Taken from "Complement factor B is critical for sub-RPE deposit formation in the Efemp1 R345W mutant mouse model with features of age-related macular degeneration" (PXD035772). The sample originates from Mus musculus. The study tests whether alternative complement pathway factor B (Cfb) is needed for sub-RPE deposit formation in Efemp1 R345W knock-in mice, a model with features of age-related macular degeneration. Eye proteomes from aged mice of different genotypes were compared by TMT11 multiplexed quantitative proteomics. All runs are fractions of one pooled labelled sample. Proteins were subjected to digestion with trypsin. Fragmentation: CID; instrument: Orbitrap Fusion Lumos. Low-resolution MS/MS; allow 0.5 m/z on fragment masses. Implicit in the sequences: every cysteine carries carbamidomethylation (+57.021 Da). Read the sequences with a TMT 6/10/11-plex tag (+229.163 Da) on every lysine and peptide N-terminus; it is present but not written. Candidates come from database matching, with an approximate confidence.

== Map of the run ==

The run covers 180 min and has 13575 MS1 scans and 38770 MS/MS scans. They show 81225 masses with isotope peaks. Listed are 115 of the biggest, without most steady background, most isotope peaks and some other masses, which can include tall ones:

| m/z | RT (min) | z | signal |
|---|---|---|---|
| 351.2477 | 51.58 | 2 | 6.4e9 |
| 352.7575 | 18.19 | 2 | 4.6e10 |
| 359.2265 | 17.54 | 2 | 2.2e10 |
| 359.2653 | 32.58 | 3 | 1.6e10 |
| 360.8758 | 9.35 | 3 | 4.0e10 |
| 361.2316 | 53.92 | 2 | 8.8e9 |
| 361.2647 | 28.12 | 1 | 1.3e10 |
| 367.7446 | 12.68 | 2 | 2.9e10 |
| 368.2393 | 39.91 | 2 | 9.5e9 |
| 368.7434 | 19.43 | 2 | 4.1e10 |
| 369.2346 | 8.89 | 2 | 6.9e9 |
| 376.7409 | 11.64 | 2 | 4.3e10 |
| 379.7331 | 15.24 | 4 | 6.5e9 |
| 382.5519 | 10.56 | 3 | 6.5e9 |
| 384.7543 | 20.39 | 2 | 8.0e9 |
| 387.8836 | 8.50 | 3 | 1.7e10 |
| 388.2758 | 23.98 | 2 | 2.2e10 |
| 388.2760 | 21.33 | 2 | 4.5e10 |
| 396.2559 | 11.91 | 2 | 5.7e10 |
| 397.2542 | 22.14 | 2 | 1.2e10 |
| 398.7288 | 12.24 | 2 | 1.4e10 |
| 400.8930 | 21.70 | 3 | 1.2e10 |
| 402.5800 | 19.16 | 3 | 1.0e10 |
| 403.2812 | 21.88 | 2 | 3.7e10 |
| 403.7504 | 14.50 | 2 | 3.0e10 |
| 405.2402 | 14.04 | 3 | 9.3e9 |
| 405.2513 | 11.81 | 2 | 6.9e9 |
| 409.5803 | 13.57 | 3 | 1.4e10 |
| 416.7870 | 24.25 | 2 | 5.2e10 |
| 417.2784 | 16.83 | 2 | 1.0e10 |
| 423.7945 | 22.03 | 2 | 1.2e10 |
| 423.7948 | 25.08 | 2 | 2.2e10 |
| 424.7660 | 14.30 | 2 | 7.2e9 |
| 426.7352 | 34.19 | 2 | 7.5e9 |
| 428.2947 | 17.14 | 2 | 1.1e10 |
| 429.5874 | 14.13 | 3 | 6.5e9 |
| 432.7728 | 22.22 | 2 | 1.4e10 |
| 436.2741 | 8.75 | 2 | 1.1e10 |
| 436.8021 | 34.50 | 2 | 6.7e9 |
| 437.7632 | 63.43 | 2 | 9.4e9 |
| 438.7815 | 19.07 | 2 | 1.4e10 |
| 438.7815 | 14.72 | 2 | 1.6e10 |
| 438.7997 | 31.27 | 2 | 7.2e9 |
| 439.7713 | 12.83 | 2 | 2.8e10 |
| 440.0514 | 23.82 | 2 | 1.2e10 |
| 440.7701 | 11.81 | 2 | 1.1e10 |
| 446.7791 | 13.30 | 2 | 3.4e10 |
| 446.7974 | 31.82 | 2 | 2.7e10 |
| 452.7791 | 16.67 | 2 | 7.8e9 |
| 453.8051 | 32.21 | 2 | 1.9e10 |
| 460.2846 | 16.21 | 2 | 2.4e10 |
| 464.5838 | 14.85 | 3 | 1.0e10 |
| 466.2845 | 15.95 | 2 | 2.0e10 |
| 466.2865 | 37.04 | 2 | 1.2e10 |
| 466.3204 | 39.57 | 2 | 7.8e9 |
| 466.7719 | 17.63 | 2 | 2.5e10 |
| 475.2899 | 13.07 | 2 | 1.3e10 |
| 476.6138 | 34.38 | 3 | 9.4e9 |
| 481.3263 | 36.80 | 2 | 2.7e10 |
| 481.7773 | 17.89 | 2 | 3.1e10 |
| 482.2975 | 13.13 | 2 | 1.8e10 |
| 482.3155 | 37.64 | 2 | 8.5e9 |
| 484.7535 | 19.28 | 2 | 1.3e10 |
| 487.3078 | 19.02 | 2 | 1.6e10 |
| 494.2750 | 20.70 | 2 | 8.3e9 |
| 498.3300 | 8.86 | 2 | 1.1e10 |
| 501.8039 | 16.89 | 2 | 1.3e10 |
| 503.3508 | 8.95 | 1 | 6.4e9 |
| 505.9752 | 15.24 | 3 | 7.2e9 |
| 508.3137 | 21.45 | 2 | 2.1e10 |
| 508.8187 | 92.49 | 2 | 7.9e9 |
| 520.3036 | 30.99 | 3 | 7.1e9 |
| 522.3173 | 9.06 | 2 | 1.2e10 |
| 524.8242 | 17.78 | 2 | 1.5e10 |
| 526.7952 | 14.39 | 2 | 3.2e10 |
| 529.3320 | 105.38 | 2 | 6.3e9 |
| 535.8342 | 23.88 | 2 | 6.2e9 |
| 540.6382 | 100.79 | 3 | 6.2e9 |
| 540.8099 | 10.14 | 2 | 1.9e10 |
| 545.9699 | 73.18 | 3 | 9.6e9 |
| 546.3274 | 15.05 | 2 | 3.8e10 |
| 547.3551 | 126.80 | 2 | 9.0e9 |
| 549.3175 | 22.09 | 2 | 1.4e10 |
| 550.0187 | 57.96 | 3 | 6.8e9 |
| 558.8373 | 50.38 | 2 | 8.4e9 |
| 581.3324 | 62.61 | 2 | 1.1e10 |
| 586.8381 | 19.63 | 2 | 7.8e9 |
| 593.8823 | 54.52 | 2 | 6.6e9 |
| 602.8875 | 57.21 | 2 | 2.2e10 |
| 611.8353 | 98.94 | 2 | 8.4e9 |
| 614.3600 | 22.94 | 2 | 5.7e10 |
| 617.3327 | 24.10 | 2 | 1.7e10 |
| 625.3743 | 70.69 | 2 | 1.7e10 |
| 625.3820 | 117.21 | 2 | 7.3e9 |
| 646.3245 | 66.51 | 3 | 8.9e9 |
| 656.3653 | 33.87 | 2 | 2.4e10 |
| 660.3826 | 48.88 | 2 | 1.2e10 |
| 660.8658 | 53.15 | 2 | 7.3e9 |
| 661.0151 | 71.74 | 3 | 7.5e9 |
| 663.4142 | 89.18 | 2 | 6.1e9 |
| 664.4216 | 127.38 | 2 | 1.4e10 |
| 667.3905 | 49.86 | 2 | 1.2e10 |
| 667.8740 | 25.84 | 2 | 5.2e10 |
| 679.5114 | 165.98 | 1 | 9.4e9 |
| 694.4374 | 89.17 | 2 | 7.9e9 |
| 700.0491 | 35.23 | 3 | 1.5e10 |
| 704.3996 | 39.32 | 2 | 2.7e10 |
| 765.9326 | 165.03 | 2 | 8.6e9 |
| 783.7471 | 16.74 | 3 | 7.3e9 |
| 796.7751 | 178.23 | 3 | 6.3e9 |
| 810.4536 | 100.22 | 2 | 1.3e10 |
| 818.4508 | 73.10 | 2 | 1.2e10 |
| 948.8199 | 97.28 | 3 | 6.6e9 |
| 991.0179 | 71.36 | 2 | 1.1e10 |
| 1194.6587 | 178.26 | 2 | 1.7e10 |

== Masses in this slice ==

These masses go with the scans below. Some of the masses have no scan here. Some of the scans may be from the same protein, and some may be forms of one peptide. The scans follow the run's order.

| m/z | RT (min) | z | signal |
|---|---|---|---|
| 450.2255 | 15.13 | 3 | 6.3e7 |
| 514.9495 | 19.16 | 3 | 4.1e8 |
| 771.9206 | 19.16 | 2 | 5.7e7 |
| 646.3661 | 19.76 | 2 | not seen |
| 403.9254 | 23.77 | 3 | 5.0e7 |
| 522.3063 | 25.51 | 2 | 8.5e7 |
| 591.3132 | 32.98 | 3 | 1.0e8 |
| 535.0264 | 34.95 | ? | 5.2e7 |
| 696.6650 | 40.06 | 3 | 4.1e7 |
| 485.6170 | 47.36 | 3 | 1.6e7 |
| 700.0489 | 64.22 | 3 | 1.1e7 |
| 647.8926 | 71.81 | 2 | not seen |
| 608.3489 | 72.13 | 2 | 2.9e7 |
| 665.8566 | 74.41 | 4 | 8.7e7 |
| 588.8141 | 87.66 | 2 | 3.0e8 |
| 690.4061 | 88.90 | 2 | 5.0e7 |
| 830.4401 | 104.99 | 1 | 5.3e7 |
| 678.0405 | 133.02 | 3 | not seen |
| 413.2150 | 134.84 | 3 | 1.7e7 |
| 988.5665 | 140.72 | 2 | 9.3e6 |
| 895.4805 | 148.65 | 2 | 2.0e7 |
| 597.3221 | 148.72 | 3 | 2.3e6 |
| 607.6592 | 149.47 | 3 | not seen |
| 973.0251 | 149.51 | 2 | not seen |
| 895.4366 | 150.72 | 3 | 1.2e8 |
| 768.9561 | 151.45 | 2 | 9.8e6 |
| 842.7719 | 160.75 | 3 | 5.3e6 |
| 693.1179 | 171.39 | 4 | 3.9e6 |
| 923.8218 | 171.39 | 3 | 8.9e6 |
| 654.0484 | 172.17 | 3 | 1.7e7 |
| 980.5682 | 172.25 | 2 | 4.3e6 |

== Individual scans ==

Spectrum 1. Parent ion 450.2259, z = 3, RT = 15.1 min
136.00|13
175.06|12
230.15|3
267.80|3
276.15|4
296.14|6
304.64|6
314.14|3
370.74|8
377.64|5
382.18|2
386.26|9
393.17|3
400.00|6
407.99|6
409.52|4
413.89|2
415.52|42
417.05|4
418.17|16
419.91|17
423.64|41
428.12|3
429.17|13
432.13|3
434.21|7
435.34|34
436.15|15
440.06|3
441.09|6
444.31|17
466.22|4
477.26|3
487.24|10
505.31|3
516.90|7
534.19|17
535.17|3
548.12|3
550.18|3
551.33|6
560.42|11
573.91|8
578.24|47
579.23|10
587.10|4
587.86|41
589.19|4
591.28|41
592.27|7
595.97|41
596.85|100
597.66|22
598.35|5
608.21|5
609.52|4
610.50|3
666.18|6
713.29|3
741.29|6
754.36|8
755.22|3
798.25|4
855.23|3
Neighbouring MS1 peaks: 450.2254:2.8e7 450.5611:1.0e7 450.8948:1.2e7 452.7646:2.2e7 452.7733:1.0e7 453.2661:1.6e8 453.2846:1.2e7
Explained peaks: y1 +R at 175.06, y4 +GYR at 551.33, y4^2 at 276.15, y5 +G at 608.21, y5^2 at 304.64, y6^2 +Y at 386.26, y7^2 +C at 466.22, y8^2 +T at 516.90, b2 +ST at 418.17, b3 +C at 578.24, b4 +Y at 741.29, b5 +G at 798.25, b6 +G at 855.23, b8^2 +YR at 587.86, y4-17 at 534.19, y6-17 at 754.36, a3 at 550.18, precursor-18^3 at 444.31, Imm-Y at 136.00, y4-17 isotope at 535.17, b3 isotope at 579.23, y6-17 isotope at 755.22
Possible sequences:
  STCYGGYRR [near certain, 99%]
Protein: Fibrillin-1 (Fbn1, Q61554)

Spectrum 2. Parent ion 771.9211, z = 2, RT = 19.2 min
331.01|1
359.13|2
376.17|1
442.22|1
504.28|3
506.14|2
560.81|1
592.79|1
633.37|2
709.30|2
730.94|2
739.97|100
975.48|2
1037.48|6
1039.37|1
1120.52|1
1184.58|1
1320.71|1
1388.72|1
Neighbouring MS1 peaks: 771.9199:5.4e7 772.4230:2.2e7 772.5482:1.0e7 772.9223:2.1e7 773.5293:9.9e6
Explained peaks: y1 +K at 376.17, y2 +Q at 504.28, y3 +E at 633.37, y7 at 1037.48, b2 +EM(+15.99) at 506.14
Possible sequences:
  EM(+15.99)PAVHEQK [very likely, 90%]
Protein: Triadin (Trdn, E9Q9K5)

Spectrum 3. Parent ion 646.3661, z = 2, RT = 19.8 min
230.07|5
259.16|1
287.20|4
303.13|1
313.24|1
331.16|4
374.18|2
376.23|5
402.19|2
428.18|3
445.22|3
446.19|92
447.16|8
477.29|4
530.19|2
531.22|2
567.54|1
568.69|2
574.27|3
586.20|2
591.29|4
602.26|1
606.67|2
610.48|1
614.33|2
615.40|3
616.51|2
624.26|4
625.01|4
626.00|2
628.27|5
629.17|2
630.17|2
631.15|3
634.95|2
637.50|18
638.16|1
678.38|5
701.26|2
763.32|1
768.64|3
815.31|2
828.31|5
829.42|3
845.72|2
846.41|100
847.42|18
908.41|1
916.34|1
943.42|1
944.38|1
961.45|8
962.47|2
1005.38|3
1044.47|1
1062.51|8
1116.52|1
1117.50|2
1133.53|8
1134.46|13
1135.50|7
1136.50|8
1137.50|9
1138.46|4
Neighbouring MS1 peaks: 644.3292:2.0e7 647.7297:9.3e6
Explained peaks: y1 +K at 376.23, y2 +T at 477.29, y3 +N at 591.29, y4 +S at 678.38, y6 +PA at 846.41, y7 +D at 961.45, b1 +T at 331.16, b2 +D at 446.19, b4 +PA at 614.33, b6 +SN at 815.31, y3-17 at 574.27, b2-18 at 428.18, precursor-18^2 at 637.50, b2 isotope at 447.16, y6 isotope at 847.42, y7 isotope at 962.47
Possible sequences:
  TDPASNTK [near certain, 99%]
Protein: Nuclear receptor coactivator 2 (Ncoa2, Q61026)

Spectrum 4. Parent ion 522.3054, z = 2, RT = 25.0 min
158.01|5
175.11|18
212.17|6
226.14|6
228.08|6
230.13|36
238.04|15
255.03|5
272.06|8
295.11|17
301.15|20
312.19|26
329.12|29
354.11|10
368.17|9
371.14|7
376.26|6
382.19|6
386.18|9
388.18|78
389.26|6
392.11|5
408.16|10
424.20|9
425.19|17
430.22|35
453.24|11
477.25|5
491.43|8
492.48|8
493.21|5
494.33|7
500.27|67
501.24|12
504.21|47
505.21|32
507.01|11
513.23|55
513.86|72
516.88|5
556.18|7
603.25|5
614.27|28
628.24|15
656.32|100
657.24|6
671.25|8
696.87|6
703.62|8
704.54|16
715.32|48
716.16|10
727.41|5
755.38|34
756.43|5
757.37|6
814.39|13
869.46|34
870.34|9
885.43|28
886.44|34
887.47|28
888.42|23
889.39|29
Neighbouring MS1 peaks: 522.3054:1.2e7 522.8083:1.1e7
Explained peaks: y1 +R at 175.11, y3 +VN at 388.18, y5 +PE at 614.27, y6 +T at 715.32, b1 +V at 329.12, b2 +T at 430.22, b4 +PE at 656.32, b5 +V at 755.38, b6 +N at 869.46, y1-17 at 158.01, y2-17 at 272.06, y3-17 at 371.14, a1 at 301.15, a5 at 727.41, precursor-18^2 at 513.23, y3 isotope at 389.26, b4 isotope at 657.24, y6 isotope at 716.16, b5 isotope at 756.43, b6 isotope at 870.34
Possible sequences:
  VTPEVNR [near certain, 98%]
Protein: Sciellin (Scel, Q9EQG3)

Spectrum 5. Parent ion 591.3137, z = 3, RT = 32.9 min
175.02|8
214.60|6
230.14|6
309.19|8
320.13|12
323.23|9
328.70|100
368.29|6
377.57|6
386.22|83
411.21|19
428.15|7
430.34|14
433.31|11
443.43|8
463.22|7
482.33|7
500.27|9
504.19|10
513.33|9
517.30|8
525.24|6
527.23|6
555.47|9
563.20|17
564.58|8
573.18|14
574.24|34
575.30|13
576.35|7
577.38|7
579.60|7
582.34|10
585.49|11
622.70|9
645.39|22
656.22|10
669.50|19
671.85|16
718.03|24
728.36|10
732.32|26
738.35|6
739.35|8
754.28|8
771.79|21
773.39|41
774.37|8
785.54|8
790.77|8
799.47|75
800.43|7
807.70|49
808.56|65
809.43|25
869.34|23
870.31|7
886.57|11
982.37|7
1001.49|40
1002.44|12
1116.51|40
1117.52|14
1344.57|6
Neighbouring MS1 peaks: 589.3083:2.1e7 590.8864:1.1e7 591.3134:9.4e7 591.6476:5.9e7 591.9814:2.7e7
Explained peaks: y1 +R at 175.02, y3 +PR at 428.15, y3^2 at 214.60, y5 +NN at 656.22, y5^2 at 328.70, y6^2 +D at 386.22, y8^2 +ID at 500.27, y9^2 +Q at 564.58, y12^2 +SGA at 671.85, y13^2 +L at 728.36, b2 +SL at 430.34, b3 +S at 517.30, b4 +G at 574.24, b5 +A at 645.39, b5^2 at 323.23, b6 +Q at 773.39, b7 +I at 886.57, b8 +D at 1001.49, b9 +D at 1116.51, b11 +NN at 1344.57, b13^2 +PR at 799.47, y3-17 at 411.21, y4-17 at 525.24, y6-17 at 754.28, y7-17 at 869.34, y8-17 at 982.37, y9-18^2 at 555.47, precursor-18^3 at 585.49, b4 isotope at 575.30, b6 isotope at 774.37, y7-17 isotope at 870.31, b8 isotope at 1002.44, b9 isotope at 1117.52
Possible sequences:
  SLSGAQIDDNNPRR [near certain, 99%]
Protein: Dihydropyrimidinase-related protein 1 (Crmp1, P97427)

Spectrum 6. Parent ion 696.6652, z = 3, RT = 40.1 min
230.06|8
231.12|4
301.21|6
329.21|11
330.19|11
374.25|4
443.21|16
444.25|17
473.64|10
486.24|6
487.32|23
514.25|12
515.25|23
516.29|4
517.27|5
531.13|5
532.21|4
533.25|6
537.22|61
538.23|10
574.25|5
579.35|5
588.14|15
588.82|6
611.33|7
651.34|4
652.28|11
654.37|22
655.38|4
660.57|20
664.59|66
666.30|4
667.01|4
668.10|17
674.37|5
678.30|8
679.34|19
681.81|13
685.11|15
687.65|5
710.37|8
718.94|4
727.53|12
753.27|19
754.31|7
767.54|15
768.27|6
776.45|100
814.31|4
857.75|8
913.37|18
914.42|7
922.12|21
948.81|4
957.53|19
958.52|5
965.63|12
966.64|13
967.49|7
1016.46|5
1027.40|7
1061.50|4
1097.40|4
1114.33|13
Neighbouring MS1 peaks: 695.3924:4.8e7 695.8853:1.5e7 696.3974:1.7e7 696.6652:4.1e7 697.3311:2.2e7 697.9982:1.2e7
Explained peaks: y3 +QAR at 374.25, y4 +Y at 537.22, y5 +D at 652.28, y6 +T at 753.27, y7 +C at 913.37, y8 +N at 1027.40, y8^2 at 514.25, y9 +S at 1114.33, b2 +RE at 515.25, b4 +LV at 727.53, b5 +S at 814.31, b7 +CS at 1061.50, b8^2 +N at 588.14, b9^2 +C at 668.10, b10^2 +T at 718.94, b11^2 +D at 776.45, b12^2 +Y at 857.75, b13^2 +Q at 922.12, y9-17 at 1097.40, b3-17 at 611.33, b8-18^2 at 579.35, b11-18^2 at 767.54, a2 at 487.32, b14^2 or b6-17 at 957.53, b2 isotope at 516.29, y4 isotope at 538.23, y6 isotope at 754.31, y7 isotope at 914.42
Possible sequences:
  RELVSCSNCTDYQAR [near certain, 99%]
Protein: Serine--tRNA ligase, cytoplasmic (Sars1, P26638)

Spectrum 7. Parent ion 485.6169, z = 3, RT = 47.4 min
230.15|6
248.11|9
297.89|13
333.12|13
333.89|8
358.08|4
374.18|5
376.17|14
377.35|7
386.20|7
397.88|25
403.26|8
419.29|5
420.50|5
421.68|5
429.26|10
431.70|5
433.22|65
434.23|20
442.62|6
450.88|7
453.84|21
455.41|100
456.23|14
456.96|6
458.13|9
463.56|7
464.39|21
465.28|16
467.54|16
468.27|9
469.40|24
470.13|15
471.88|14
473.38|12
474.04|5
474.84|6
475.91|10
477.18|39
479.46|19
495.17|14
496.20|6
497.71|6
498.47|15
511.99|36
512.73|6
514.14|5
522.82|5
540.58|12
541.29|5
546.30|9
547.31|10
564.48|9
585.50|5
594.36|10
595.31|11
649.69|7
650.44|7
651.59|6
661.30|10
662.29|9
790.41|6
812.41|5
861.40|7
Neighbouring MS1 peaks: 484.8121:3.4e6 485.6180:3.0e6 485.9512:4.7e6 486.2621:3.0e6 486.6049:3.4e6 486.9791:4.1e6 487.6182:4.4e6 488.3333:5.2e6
Explained peaks: y1 +K at 376.17, y2 +G at 433.22, y3 +L at 546.30, y4 +D at 661.30, y5 +E at 790.41, y6 +A at 861.40, b1 +Q at 358.08, b2 +H at 495.17, b2^2 at 248.11, b3 +V at 594.36, b3^2 at 297.89, b4^2 +A at 333.12, b5^2 +E at 397.88, b6^2 +D at 455.41, b7^2 +L at 511.99, b2-18 at 477.18, y2 isotope at 434.23, b2 isotope at 496.20
Possible sequences:
  QHVAEDLGK [near certain, 99%]
Protein: Trifunctional enzyme subunit alpha, mitochondrial (Hadha, Q8BMS1)

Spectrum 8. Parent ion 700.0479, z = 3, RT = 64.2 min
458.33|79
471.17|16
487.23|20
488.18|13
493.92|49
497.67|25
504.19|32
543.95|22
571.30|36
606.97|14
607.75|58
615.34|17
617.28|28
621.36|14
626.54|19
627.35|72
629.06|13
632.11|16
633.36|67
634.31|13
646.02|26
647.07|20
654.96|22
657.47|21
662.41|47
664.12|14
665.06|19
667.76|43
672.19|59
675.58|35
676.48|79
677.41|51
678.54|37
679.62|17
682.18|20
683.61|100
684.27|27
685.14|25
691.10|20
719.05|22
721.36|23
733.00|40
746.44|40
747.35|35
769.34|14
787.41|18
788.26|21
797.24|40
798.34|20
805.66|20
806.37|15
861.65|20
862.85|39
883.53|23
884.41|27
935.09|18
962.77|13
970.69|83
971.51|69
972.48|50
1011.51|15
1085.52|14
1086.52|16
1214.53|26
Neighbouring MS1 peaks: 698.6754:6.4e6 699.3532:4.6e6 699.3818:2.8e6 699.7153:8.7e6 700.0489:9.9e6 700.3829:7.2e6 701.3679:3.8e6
Explained peaks: y2 +QK at 504.19, y3 +E at 633.36, y4 +L at 746.44, y5 +H at 883.53, y6 +Q at 1011.51, y11^2 at 805.66, b7 at 1086.52, b7^2 at 543.95, b8 +Q at 1214.53, b8^2 at 607.75, b9^2 +H at 676.48, b10^2 +L at 733.00, b11^2 +E at 797.24, b12^2 +Q at 861.65, y2-17 at 487.23, y3-18 at 615.34, b2-17 at 471.17, y3 isotope at 634.31
Possible sequences:
  Q(+0.98)EYHQAVQHLEQK at M+1 [likely, 70%]
  QEYHQ(+0.98)AVQHLEQK at M+1 [long shot, 10%]
  QEYHQAVQ(+0.98)HLEQK at M+1 [long shot, 5%]
Protein: Nucleobindin-2 (Nucb2, P81117)

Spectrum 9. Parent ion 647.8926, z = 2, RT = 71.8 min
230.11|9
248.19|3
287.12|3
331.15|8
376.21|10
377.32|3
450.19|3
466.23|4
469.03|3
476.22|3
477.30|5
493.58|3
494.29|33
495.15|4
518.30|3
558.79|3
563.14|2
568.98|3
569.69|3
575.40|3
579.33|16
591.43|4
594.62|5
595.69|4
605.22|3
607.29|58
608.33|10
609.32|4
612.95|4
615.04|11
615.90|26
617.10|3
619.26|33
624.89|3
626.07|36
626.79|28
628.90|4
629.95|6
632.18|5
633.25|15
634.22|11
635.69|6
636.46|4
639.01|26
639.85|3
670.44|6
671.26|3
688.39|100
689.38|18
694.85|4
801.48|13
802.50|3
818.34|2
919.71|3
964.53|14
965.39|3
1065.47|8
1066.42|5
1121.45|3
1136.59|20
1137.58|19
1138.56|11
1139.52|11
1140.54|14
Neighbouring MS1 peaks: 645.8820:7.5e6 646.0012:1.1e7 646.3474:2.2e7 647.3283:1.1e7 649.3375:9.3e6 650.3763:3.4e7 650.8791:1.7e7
Explained peaks: y1 +K at 376.21, y2 +T at 477.30, y3 +N at 591.43, y4 +P at 688.39, y5 +I at 801.48, y6 +Y at 964.53, b1 +T at 331.15, b2 +Y at 494.29, b3 +I at 607.29, b5 +PN at 818.34, y4-18 at 670.44, b2-18 at 476.22, a2 at 466.23, a3 at 579.33, precursor-18^2 at 639.01, y1 isotope at 377.32, b2 isotope at 495.15, b3 isotope at 608.33, y4 isotope at 689.38, y5 isotope at 802.50, y6 isotope at 965.39
Possible sequences:
  TYIPNTK [near certain, 99%]
Protein: Calcium-binding and coiled-coil domain-containing protein 1 (Calcoco1, Q8CGU1)

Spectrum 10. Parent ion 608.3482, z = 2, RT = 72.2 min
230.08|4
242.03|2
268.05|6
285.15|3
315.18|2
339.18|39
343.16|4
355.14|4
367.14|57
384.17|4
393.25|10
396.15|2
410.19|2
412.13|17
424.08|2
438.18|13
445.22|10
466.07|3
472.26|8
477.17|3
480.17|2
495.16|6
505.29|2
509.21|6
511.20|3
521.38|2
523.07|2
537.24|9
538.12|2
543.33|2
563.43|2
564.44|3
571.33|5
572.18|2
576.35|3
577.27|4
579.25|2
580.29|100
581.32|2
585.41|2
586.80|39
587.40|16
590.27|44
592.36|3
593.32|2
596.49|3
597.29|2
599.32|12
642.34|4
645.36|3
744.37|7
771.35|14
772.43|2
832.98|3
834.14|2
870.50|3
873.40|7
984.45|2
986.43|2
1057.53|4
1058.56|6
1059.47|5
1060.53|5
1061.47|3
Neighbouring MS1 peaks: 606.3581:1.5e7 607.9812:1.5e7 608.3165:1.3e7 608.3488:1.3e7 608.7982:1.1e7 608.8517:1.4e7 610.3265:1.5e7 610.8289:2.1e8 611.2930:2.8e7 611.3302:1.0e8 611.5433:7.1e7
Explained peaks: y4 at 445.22, y6 +AE at 645.36, y7 +V at 744.37, y8 +E at 873.40, b1 +L at 343.16, b2 +E at 472.26, b3 +V at 571.33, b4 +A at 642.34, b5 +E at 771.35, b6 +V at 870.50, a1 at 315.18, a3 at 543.33, precursor-18^2 at 599.32, b5 isotope at 772.43
Possible sequences:
  LEVAEVNGR [very likely, 90%]
Protein: Calcium-binding and coiled-coil domain-containing protein 1 (Calcoco1, Q8CGU1)

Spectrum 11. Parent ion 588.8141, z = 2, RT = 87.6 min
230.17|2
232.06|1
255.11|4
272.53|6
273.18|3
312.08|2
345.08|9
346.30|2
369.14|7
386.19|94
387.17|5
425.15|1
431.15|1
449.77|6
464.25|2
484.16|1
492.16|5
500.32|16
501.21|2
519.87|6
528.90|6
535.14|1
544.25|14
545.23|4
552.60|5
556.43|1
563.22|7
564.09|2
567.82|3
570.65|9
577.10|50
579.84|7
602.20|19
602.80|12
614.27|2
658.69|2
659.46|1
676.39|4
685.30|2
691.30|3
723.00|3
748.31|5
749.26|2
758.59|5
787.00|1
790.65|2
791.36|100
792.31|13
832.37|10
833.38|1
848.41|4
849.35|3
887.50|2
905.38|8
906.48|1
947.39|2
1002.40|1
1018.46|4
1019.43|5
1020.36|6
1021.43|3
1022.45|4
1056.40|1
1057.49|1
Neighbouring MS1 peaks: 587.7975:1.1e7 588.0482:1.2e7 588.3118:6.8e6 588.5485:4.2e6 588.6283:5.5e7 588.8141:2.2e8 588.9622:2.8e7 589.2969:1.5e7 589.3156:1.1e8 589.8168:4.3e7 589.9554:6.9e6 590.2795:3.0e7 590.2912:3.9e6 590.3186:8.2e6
Explained peaks: y4 at 386.19, y8 at 832.37, b1 +D at 345.08, b2 +F at 492.16, b3 +A at 563.22, b4 +L at 676.39, b5 +D at 791.36, b6 +G at 848.41, b7 +G at 905.38, y2-17 at 255.11, y4-17 at 369.14, precursor-18^2 at 579.84, y4 isotope at 387.17, b3 isotope at 564.09, b5 isotope at 792.31, y8 isotope at 833.38, b7 isotope at 906.48
Possible sequences:
  DFALDGGPR [near certain, 99%]
Protein: Retinal guanylyl cyclase 1 (Gucy2e, P52785)

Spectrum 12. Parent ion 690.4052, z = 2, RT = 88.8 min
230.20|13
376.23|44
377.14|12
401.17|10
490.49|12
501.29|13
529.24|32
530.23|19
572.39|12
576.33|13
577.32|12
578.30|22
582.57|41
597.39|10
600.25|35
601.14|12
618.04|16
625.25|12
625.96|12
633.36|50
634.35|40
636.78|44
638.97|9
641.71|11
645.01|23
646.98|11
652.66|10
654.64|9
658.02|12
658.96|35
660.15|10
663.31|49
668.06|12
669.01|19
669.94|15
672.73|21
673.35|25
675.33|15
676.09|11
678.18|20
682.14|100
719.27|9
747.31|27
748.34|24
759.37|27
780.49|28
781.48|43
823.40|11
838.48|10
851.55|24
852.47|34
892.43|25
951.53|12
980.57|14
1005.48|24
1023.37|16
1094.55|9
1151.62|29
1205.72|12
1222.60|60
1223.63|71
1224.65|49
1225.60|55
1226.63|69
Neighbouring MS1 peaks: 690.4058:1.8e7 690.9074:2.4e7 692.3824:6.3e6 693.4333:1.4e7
Explained peaks: y1 +K at 376.23, y3 +SL at 576.33, y4 +G at 633.36, y5 +F at 780.49, y6 +A at 851.55, y7^2 +Q at 490.49, b2 +GN at 401.17, b3 +Q at 529.24, b4 +A at 600.25, b5 +F at 747.31, a3 at 501.29, y1 isotope at 377.14, b4 isotope at 601.14
Possible sequences:
  GNQAFGSLK [near certain, 99%]
Protein: Sciellin (Scel, Q9EQG3)

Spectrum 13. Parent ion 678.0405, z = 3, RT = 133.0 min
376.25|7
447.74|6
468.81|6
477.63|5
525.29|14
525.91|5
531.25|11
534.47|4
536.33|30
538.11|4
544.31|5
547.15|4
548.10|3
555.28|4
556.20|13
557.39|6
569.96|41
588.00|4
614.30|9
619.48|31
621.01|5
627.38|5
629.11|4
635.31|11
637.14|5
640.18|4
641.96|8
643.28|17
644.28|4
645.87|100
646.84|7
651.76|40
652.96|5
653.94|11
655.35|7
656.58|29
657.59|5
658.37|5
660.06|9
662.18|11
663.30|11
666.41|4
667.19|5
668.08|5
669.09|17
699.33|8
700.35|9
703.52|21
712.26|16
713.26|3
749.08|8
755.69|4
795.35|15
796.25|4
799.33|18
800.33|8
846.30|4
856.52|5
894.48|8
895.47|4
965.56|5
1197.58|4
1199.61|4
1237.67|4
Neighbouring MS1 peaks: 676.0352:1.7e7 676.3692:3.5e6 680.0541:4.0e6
Explained peaks: y1 +K at 376.25, y2 +C at 536.33, y3 +V at 635.31, y4 +C at 795.35, y5 +V at 894.48, y6 +A at 965.56, b12^2 at 569.96, b13 +V at 1237.67, b13^2 at 619.48, b14^2 +C at 699.33, b11-18^2 at 525.29, y4 isotope at 796.25, y5 isotope at 895.47
Possible sequences:
  AGAAAGGPATLAVCVCK [very likely, 90%]
Protein: Insulin-like growth factor-binding protein 7 (Igfbp7, Q61581)

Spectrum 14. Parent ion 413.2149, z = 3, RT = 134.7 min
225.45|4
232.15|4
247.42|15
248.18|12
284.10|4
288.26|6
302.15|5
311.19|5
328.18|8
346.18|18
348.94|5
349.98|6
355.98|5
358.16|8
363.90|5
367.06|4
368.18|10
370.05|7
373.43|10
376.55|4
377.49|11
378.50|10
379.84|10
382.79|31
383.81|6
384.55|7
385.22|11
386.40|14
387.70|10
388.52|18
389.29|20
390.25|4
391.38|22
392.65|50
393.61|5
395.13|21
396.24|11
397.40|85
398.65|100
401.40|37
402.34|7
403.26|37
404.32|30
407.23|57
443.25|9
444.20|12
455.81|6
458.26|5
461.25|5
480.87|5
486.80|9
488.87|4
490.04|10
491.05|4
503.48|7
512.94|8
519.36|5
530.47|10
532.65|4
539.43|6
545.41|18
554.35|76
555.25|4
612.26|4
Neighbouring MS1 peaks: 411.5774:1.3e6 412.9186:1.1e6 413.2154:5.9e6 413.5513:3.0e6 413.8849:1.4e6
Explained peaks: -
Possible sequences: unidentified

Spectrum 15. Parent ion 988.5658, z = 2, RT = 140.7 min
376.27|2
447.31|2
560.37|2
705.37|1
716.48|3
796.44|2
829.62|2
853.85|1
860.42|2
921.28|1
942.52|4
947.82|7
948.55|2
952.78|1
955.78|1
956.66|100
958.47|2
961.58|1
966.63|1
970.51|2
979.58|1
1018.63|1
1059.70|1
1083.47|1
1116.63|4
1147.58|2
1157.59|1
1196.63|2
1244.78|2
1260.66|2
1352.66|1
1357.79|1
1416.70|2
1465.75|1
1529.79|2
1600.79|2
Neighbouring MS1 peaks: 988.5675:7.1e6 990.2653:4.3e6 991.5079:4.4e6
Explained peaks: y1 +K at 376.27, y2 +A at 447.31, y3 +L at 560.37, y5 +GV at 716.48, y6 +I at 829.62, y7 +E at 958.47, y9 +GT at 1116.63, y10 +Q at 1244.78, b5 at 860.42, b8 +GTE at 1147.58, b9 +I at 1260.66, b11 +GV at 1416.70, b12 +L at 1529.79
Possible sequences:
  QNM(+15.99)LQGTEIGVLAK [near certain, 99%]
Protein: GTP:AMP phosphotransferase AK3, mitochondrial (Ak3, Q9WTP7)

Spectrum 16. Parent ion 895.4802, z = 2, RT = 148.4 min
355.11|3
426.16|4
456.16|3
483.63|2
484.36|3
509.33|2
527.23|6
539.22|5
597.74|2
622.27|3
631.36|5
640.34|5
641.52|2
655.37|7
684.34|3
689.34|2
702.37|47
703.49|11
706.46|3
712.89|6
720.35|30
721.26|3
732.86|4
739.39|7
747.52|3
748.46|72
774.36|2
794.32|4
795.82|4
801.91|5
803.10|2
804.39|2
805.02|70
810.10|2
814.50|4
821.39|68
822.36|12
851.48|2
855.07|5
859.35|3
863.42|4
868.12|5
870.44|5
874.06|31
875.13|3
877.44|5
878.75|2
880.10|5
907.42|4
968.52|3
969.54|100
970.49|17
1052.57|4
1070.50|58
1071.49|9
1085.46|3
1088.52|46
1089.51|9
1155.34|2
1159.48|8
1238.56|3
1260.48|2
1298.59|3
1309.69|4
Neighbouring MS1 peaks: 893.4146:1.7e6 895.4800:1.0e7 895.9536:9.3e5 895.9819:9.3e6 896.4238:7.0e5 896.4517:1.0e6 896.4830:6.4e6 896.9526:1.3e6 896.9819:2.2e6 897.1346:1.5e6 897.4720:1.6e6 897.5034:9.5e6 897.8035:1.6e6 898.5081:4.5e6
Explained peaks: y7 at 720.35, y8 +T at 821.39, y11 +PAV at 1088.52, y12 +A at 1159.48, b5 at 631.36, b6 +A at 702.37, b8 +PA at 870.44, b9 +V at 969.54, b10 +T at 1070.50, b12 +PA at 1238.56, b13 +A at 1309.69, b6-18 at 684.34, b10-18 at 1052.57, b6 isotope at 703.49, y7 isotope at 721.26, y8 isotope at 822.36, b9 isotope at 970.49, b10 isotope at 1071.49, y11 isotope at 1089.51
Possible sequences:
  AAGTTAPAVTPAADALY [near certain, 99%]
Protein: Retinal guanylyl cyclase 1 (Gucy2e, P52785)

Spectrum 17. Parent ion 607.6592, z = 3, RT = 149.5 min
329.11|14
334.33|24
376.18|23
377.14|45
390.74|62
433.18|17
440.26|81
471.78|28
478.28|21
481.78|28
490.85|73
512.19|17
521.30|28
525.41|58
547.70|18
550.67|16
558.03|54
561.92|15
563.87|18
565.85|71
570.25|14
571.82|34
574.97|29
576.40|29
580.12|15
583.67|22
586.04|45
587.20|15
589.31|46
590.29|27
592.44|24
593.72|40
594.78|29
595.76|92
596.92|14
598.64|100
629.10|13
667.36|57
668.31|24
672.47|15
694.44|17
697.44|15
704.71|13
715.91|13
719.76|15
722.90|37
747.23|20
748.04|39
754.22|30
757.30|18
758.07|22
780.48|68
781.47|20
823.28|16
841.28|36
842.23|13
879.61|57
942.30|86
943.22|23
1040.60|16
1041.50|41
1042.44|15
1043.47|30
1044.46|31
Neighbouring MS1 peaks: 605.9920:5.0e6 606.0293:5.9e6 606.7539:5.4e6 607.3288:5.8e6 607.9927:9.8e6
Explained peaks: y3 +SDR at 377.14, y4 +T at 478.28, y6 +M(+15.99)E at 754.22, y7 +S at 841.28, y8 +T at 942.30, y8^2 at 471.78, y9 +V at 1041.50, y9^2 at 521.30, b5 at 667.36, b6 +L at 780.48, b7 +V at 879.61, b7^2 at 440.26, b8^2 +T at 490.85, b11^2 +SM(+15.99)E at 672.47, b12^2 +T at 722.90, b8-18^2 at 481.78, b9-18^2 at 525.41, b5 isotope at 668.31, b6 isotope at 781.47, y7 isotope at 842.23, y8 isotope at 943.22, y9 isotope at 1042.44
Possible sequences:
  GLPVALVTSM(+15.99)ETSDR [near certain, 99%]
Protein: Retinal guanylyl cyclase 1 (Gucy2e, P52785)

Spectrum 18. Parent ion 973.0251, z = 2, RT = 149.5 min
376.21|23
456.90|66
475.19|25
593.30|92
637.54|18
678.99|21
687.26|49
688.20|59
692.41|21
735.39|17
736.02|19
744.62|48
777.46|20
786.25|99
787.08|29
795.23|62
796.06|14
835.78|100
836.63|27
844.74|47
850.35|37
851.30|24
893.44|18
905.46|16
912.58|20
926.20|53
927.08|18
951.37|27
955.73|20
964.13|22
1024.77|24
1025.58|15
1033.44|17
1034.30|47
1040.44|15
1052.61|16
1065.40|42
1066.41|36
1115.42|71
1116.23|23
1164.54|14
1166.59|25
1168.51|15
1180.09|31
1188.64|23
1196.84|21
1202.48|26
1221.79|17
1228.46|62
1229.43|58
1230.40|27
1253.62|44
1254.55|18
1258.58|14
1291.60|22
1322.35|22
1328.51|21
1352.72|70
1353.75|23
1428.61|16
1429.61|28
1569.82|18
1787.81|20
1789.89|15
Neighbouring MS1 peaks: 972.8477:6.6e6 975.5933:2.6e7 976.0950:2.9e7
Explained peaks: y1 +K at 376.21, y5 at 777.46, y6 +Q at 905.46, y7 +F at 1052.61, y8 +N at 1166.59, y9 +S at 1253.62, y10 +V at 1352.72, b3 +TFD at 593.30, b4 +V at 692.41, b6 +SN at 893.44, b7 +F at 1040.44, b8 +Q at 1168.51, b12 at 1569.82, precursor-18^2 at 964.13, y9 isotope at 1254.55, y10 isotope at 1353.75
Possible sequences:
  TFDVSNFQNSSIK [near certain, 99%]
Protein: Angiotensin-converting enzyme (Ace, P09470)

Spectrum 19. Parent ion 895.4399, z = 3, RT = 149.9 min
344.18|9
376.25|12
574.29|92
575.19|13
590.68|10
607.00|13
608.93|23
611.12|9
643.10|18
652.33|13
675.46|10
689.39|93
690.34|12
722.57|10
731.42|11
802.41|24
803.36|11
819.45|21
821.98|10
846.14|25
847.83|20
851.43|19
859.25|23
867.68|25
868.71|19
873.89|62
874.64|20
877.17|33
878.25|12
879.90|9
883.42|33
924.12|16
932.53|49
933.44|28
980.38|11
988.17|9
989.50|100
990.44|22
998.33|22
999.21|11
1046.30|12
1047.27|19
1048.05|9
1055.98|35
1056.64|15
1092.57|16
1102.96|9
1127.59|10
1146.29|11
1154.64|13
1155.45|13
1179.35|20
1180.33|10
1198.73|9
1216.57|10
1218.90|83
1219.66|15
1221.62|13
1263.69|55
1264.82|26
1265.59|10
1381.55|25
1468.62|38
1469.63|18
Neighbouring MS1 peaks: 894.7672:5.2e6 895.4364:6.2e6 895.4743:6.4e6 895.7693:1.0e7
Explained peaks: y1 +K at 376.25, y3 +PT at 574.29, y4 +D at 689.39, y5 +L at 802.41, y9 at 1216.57, y9^2 at 608.93, y10^2 +S at 652.33, y13^2 +CEC at 877.17, y18^2 at 1127.59, b1 +N at 344.18, b6 at 819.45, b7 +I at 932.53, b8 +C at 1092.57, b9 +E at 1221.62, b10 +C at 1381.55, b11 +S at 1468.62, b13^2 +PE at 847.83, b17^2 at 1055.98, b16-18^2 at 989.50, y3 isotope at 575.19, y4 isotope at 690.34, y5 isotope at 803.36, b11 isotope at 1469.63
Possible sequences:
  NSPGSFICECSPESTLDPTK [near certain, 99%]
Protein: Fibrillin-1 (Fbn1, Q61554)

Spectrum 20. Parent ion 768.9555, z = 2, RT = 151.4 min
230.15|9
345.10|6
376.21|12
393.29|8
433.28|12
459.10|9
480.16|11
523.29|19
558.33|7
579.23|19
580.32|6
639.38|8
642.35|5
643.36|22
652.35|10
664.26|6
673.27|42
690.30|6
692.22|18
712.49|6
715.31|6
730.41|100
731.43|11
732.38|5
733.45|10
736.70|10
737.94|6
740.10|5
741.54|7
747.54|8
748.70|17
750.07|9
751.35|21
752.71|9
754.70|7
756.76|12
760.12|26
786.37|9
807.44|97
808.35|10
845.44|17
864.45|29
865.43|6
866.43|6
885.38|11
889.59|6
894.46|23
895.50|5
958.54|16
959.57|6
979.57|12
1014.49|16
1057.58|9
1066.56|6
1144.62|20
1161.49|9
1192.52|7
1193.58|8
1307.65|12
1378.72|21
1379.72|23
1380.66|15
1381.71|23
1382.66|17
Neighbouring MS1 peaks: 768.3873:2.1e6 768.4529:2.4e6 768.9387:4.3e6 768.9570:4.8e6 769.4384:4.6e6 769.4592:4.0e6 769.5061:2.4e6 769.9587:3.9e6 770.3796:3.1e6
Explained peaks: y1 +K at 376.21, y2 +G at 433.28, y4 +PL at 643.36, y5 +S at 730.41, y6 +D at 845.44, y7 +L at 958.54, y8 +V at 1057.58, y9 +S at 1144.62, b1 +Y at 393.29, b2 +S at 480.16, b3 +V at 579.23, b4 +L at 692.22, b5 +D at 807.44, b6 +S at 894.46, b9 +PLG at 1161.49, y5-18 at 712.49, a4 at 664.26, a6 at 866.43, precursor-18^2 at 760.12, b3 isotope at 580.32, y5 isotope at 731.43, b5 isotope at 808.35, b6 isotope at 895.50, y7 isotope at 959.57
Possible sequences:
  YSVLDSPLGK [near certain, 99%]
Protein: Methylated-DNA--protein-cysteine methyltransferase (Mgmt, P26187)

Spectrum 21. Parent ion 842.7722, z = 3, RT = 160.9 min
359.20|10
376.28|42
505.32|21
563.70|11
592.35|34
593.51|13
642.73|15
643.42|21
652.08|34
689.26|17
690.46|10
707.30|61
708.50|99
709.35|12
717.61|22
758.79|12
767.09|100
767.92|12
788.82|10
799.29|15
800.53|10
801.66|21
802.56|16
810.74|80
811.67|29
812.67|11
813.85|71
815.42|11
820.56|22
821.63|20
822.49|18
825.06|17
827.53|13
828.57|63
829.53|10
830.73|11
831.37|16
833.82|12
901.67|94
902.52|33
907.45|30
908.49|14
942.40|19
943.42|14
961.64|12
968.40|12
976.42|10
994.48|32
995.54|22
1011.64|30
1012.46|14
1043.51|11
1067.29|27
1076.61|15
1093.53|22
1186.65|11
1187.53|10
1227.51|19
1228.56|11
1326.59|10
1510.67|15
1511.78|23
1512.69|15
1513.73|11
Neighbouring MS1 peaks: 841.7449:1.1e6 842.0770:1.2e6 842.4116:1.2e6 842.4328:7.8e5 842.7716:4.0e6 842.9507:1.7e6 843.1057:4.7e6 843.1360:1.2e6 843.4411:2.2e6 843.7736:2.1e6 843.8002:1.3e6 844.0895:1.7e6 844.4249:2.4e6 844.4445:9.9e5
Explained peaks: y1 +K at 376.28, y2 +E at 505.32, y3 +S at 592.35, y4 +D at 707.30, y5 +I at 820.56, y6 +S at 907.45, y7 +S at 994.48, y8 +V at 1093.53, b7 at 942.40, b8 +T at 1043.51, b11^2 +TGT at 652.08, b12^2 +M at 717.61, b13^2 +V at 767.09, b14^2 +S at 810.74, b18^2 at 1011.64, y1-17 at 359.20, b12-18^2 at 708.50, b16-18^2 at 901.67, y3 isotope at 593.51, y6 isotope at 908.49, b7 isotope at 943.42, y7 isotope at 995.54
Possible sequences:
  IADGNEITTGTMVSSIDSEK [near certain, 99%]
Protein: Tyrosine-protein phosphatase non-receptor type 12 (Ptpn12, P35831)

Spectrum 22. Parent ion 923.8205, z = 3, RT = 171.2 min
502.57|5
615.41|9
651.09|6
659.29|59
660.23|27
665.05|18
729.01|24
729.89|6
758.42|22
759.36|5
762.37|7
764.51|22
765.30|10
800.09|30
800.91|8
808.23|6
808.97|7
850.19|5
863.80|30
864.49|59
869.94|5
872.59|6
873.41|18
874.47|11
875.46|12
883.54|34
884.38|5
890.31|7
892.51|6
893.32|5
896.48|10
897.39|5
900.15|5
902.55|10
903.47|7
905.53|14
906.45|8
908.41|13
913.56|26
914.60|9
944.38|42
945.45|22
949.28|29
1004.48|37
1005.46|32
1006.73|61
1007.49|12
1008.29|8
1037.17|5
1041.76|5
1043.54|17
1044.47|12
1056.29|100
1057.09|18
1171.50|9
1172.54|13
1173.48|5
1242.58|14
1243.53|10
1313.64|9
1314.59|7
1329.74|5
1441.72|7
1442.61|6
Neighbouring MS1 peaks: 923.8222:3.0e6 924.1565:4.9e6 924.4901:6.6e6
Explained peaks: y6 at 659.29, y7 +V at 758.42, y8 +D at 873.41, y9 +A at 944.38, y10 +V at 1043.54, y11 +Q at 1171.50, y12 +A at 1242.58, y13 +A at 1313.64, y14 +Q at 1441.72, y17^2 +PQV at 883.54, b4 at 762.37, b5 +L at 875.46, b8^2 +EPQ at 615.41, b9^2 +V at 665.05, b10^2 +Q at 729.01, b11^2 +A at 764.51, b12^2 +A at 800.09, b13^2 +Q at 863.80, b14^2 +V at 913.56, b15^2 +A at 949.28, b16^2 +D at 1006.73, b17^2 +V at 1056.29, b6 or y19^2 at 1004.48, y6 isotope at 660.23, y7 isotope at 759.36, y8 isotope at 874.47, y9 isotope at 945.45, y10 isotope at 1044.47, y12 isotope at 1243.53, y13 isotope at 1314.59, y14 isotope at 1442.61
Possible sequences:
  FTFHLEPQVQAAQVADVPATSQR [near certain, 99%]
Protein: Coiled-coil domain-containing protein 22 (Ccdc22, Q9JIG7)

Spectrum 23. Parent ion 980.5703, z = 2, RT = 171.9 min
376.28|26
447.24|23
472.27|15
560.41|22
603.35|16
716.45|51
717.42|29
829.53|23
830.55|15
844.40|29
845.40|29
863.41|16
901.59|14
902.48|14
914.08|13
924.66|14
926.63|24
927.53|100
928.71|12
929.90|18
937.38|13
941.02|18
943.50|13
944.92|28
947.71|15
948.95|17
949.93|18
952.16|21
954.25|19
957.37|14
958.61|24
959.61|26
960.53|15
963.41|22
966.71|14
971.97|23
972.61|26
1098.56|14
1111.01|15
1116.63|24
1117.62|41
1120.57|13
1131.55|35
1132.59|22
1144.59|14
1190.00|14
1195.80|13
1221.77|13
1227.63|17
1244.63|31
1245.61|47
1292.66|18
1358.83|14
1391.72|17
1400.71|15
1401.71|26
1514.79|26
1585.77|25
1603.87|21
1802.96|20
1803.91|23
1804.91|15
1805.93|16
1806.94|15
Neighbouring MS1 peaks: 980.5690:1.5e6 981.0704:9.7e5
Relative to scan 15, the neutral mass is about 15.99 Da lighter. Shared peaks include that scan's y1, y2, y3, y5, y6, y7 and y9. Shifted by that mass: scan 15's b5 to 844.40, b8 to 1131.55, b11 to 1400.71.
Explained peaks: y1 +K at 376.28, y2 +A at 447.24, y3 +L at 560.41, y5 +GV at 716.45, y6 +I at 829.53, y7 +E at 958.61, y9 +GT at 1116.63, b2 +QN at 472.27, b3 +M at 603.35, b5 +LQ at 844.40, b6 +G at 901.59, b8 +TE at 1131.55, b11 +IGV at 1400.71, b9-17 at 1227.63, y10 or b9 at 1244.63, y5 isotope at 717.42, y6 isotope at 830.55, b8 isotope at 1132.59
Possible sequences:
  QNMLQGTEIGVLAK [near certain, 99%]
Protein: GTP:AMP phosphotransferase AK3, mitochondrial (Ak3, Q9WTP7)

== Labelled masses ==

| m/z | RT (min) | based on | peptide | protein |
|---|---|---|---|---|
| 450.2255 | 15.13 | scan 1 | STCYGGYRR | Fbn1 |
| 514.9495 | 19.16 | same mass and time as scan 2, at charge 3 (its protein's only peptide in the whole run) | EM(+15.99)PAVHEQK | Trdn (rests on one peptide) |
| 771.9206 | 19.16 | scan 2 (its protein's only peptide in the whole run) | EM(+15.99)PAVHEQK | Trdn (rests on one peptide) |
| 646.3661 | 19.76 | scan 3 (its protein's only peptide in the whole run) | TDPASNTK | Ncoa2 (rests on one peptide) |
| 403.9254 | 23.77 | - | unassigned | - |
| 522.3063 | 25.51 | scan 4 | VTPEVNR | Scel |
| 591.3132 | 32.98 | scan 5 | SLSGAQIDDNNPRR | Crmp1 |
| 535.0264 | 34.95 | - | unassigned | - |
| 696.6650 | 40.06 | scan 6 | RELVSCSNCTDYQAR | Sars1 |
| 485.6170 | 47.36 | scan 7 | QHVAEDLGK | Hadha |
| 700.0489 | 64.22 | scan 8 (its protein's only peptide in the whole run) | Q(+0.98)EYHQAVQHLEQK at M+1 (uncertain) | Nucb2 (rests on one peptide) |
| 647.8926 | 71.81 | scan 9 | TYIPNTK | Calcoco1 |
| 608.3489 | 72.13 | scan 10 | LEVAEVNGR | Calcoco1 |
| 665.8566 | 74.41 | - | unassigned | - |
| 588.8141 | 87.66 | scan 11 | DFALDGGPR | Gucy2e |
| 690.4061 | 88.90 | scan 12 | GNQAFGSLK | Scel |
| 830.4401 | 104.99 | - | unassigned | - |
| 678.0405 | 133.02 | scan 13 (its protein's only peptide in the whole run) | AGAAAGGPATLAVCVCK | Igfbp7 (rests on one peptide) |
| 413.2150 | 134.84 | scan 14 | unassigned | - |
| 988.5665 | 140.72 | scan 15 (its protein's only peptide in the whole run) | QNM(+15.99)LQGTEIGVLAK | Ak3 (rests on one peptide) |
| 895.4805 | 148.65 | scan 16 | AAGTTAPAVTPAADALY | Gucy2e |
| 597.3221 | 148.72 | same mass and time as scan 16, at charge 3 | AAGTTAPAVTPAADALY | Gucy2e |
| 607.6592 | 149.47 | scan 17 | GLPVALVTSM(+15.99)ETSDR | Gucy2e |
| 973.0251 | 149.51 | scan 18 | TFDVSNFQNSSIK | Ace |
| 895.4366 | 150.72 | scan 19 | NSPGSFICECSPESTLDPTK | Fbn1 |
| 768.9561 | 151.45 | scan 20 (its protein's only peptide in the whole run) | YSVLDSPLGK | Mgmt (rests on one peptide) |
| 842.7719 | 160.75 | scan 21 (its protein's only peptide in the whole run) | IADGNEITTGTMVSSIDSEK | Ptpn12 (rests on one peptide) |
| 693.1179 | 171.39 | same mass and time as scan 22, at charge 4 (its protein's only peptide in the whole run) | FTFHLEPQVQAAQVADVPATSQR | Ccdc22 (rests on one peptide) |
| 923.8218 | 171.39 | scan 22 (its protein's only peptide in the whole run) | FTFHLEPQVQAAQVADVPATSQR | Ccdc22 (rests on one peptide) |
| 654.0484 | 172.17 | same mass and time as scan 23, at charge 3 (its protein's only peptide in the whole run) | QNMLQGTEIGVLAK | Ak3 (rests on one peptide) |
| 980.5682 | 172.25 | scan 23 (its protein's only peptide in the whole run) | QNMLQGTEIGVLAK | Ak3 (rests on one peptide) |

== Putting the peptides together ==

- Scans 1 and 19: 2 peptides of Fibrillin-1 (Fbn1, Q61554). These scans cover residues 661-669 and 825-844 of its 2873 residues.
- Scans 4 and 12: 2 peptides of Sciellin (Scel, Q9EQG3). These scans cover residues 281-289 and 350-356 of its 652 residues.
- Scans 9 and 10: 2 peptides of Calcium-binding and coiled-coil domain-containing protein 1 (Calcoco1, Q8CGU1). These scans cover residues 23-29 and 385-393 of its 691 residues.
- Scans 11, 16 and 17: 3 peptides of Retinal guanylyl cyclase 1 (Gucy2e, P52785). These scans cover residues 90-98, 160-176 and 212-226 of its 1108 residues.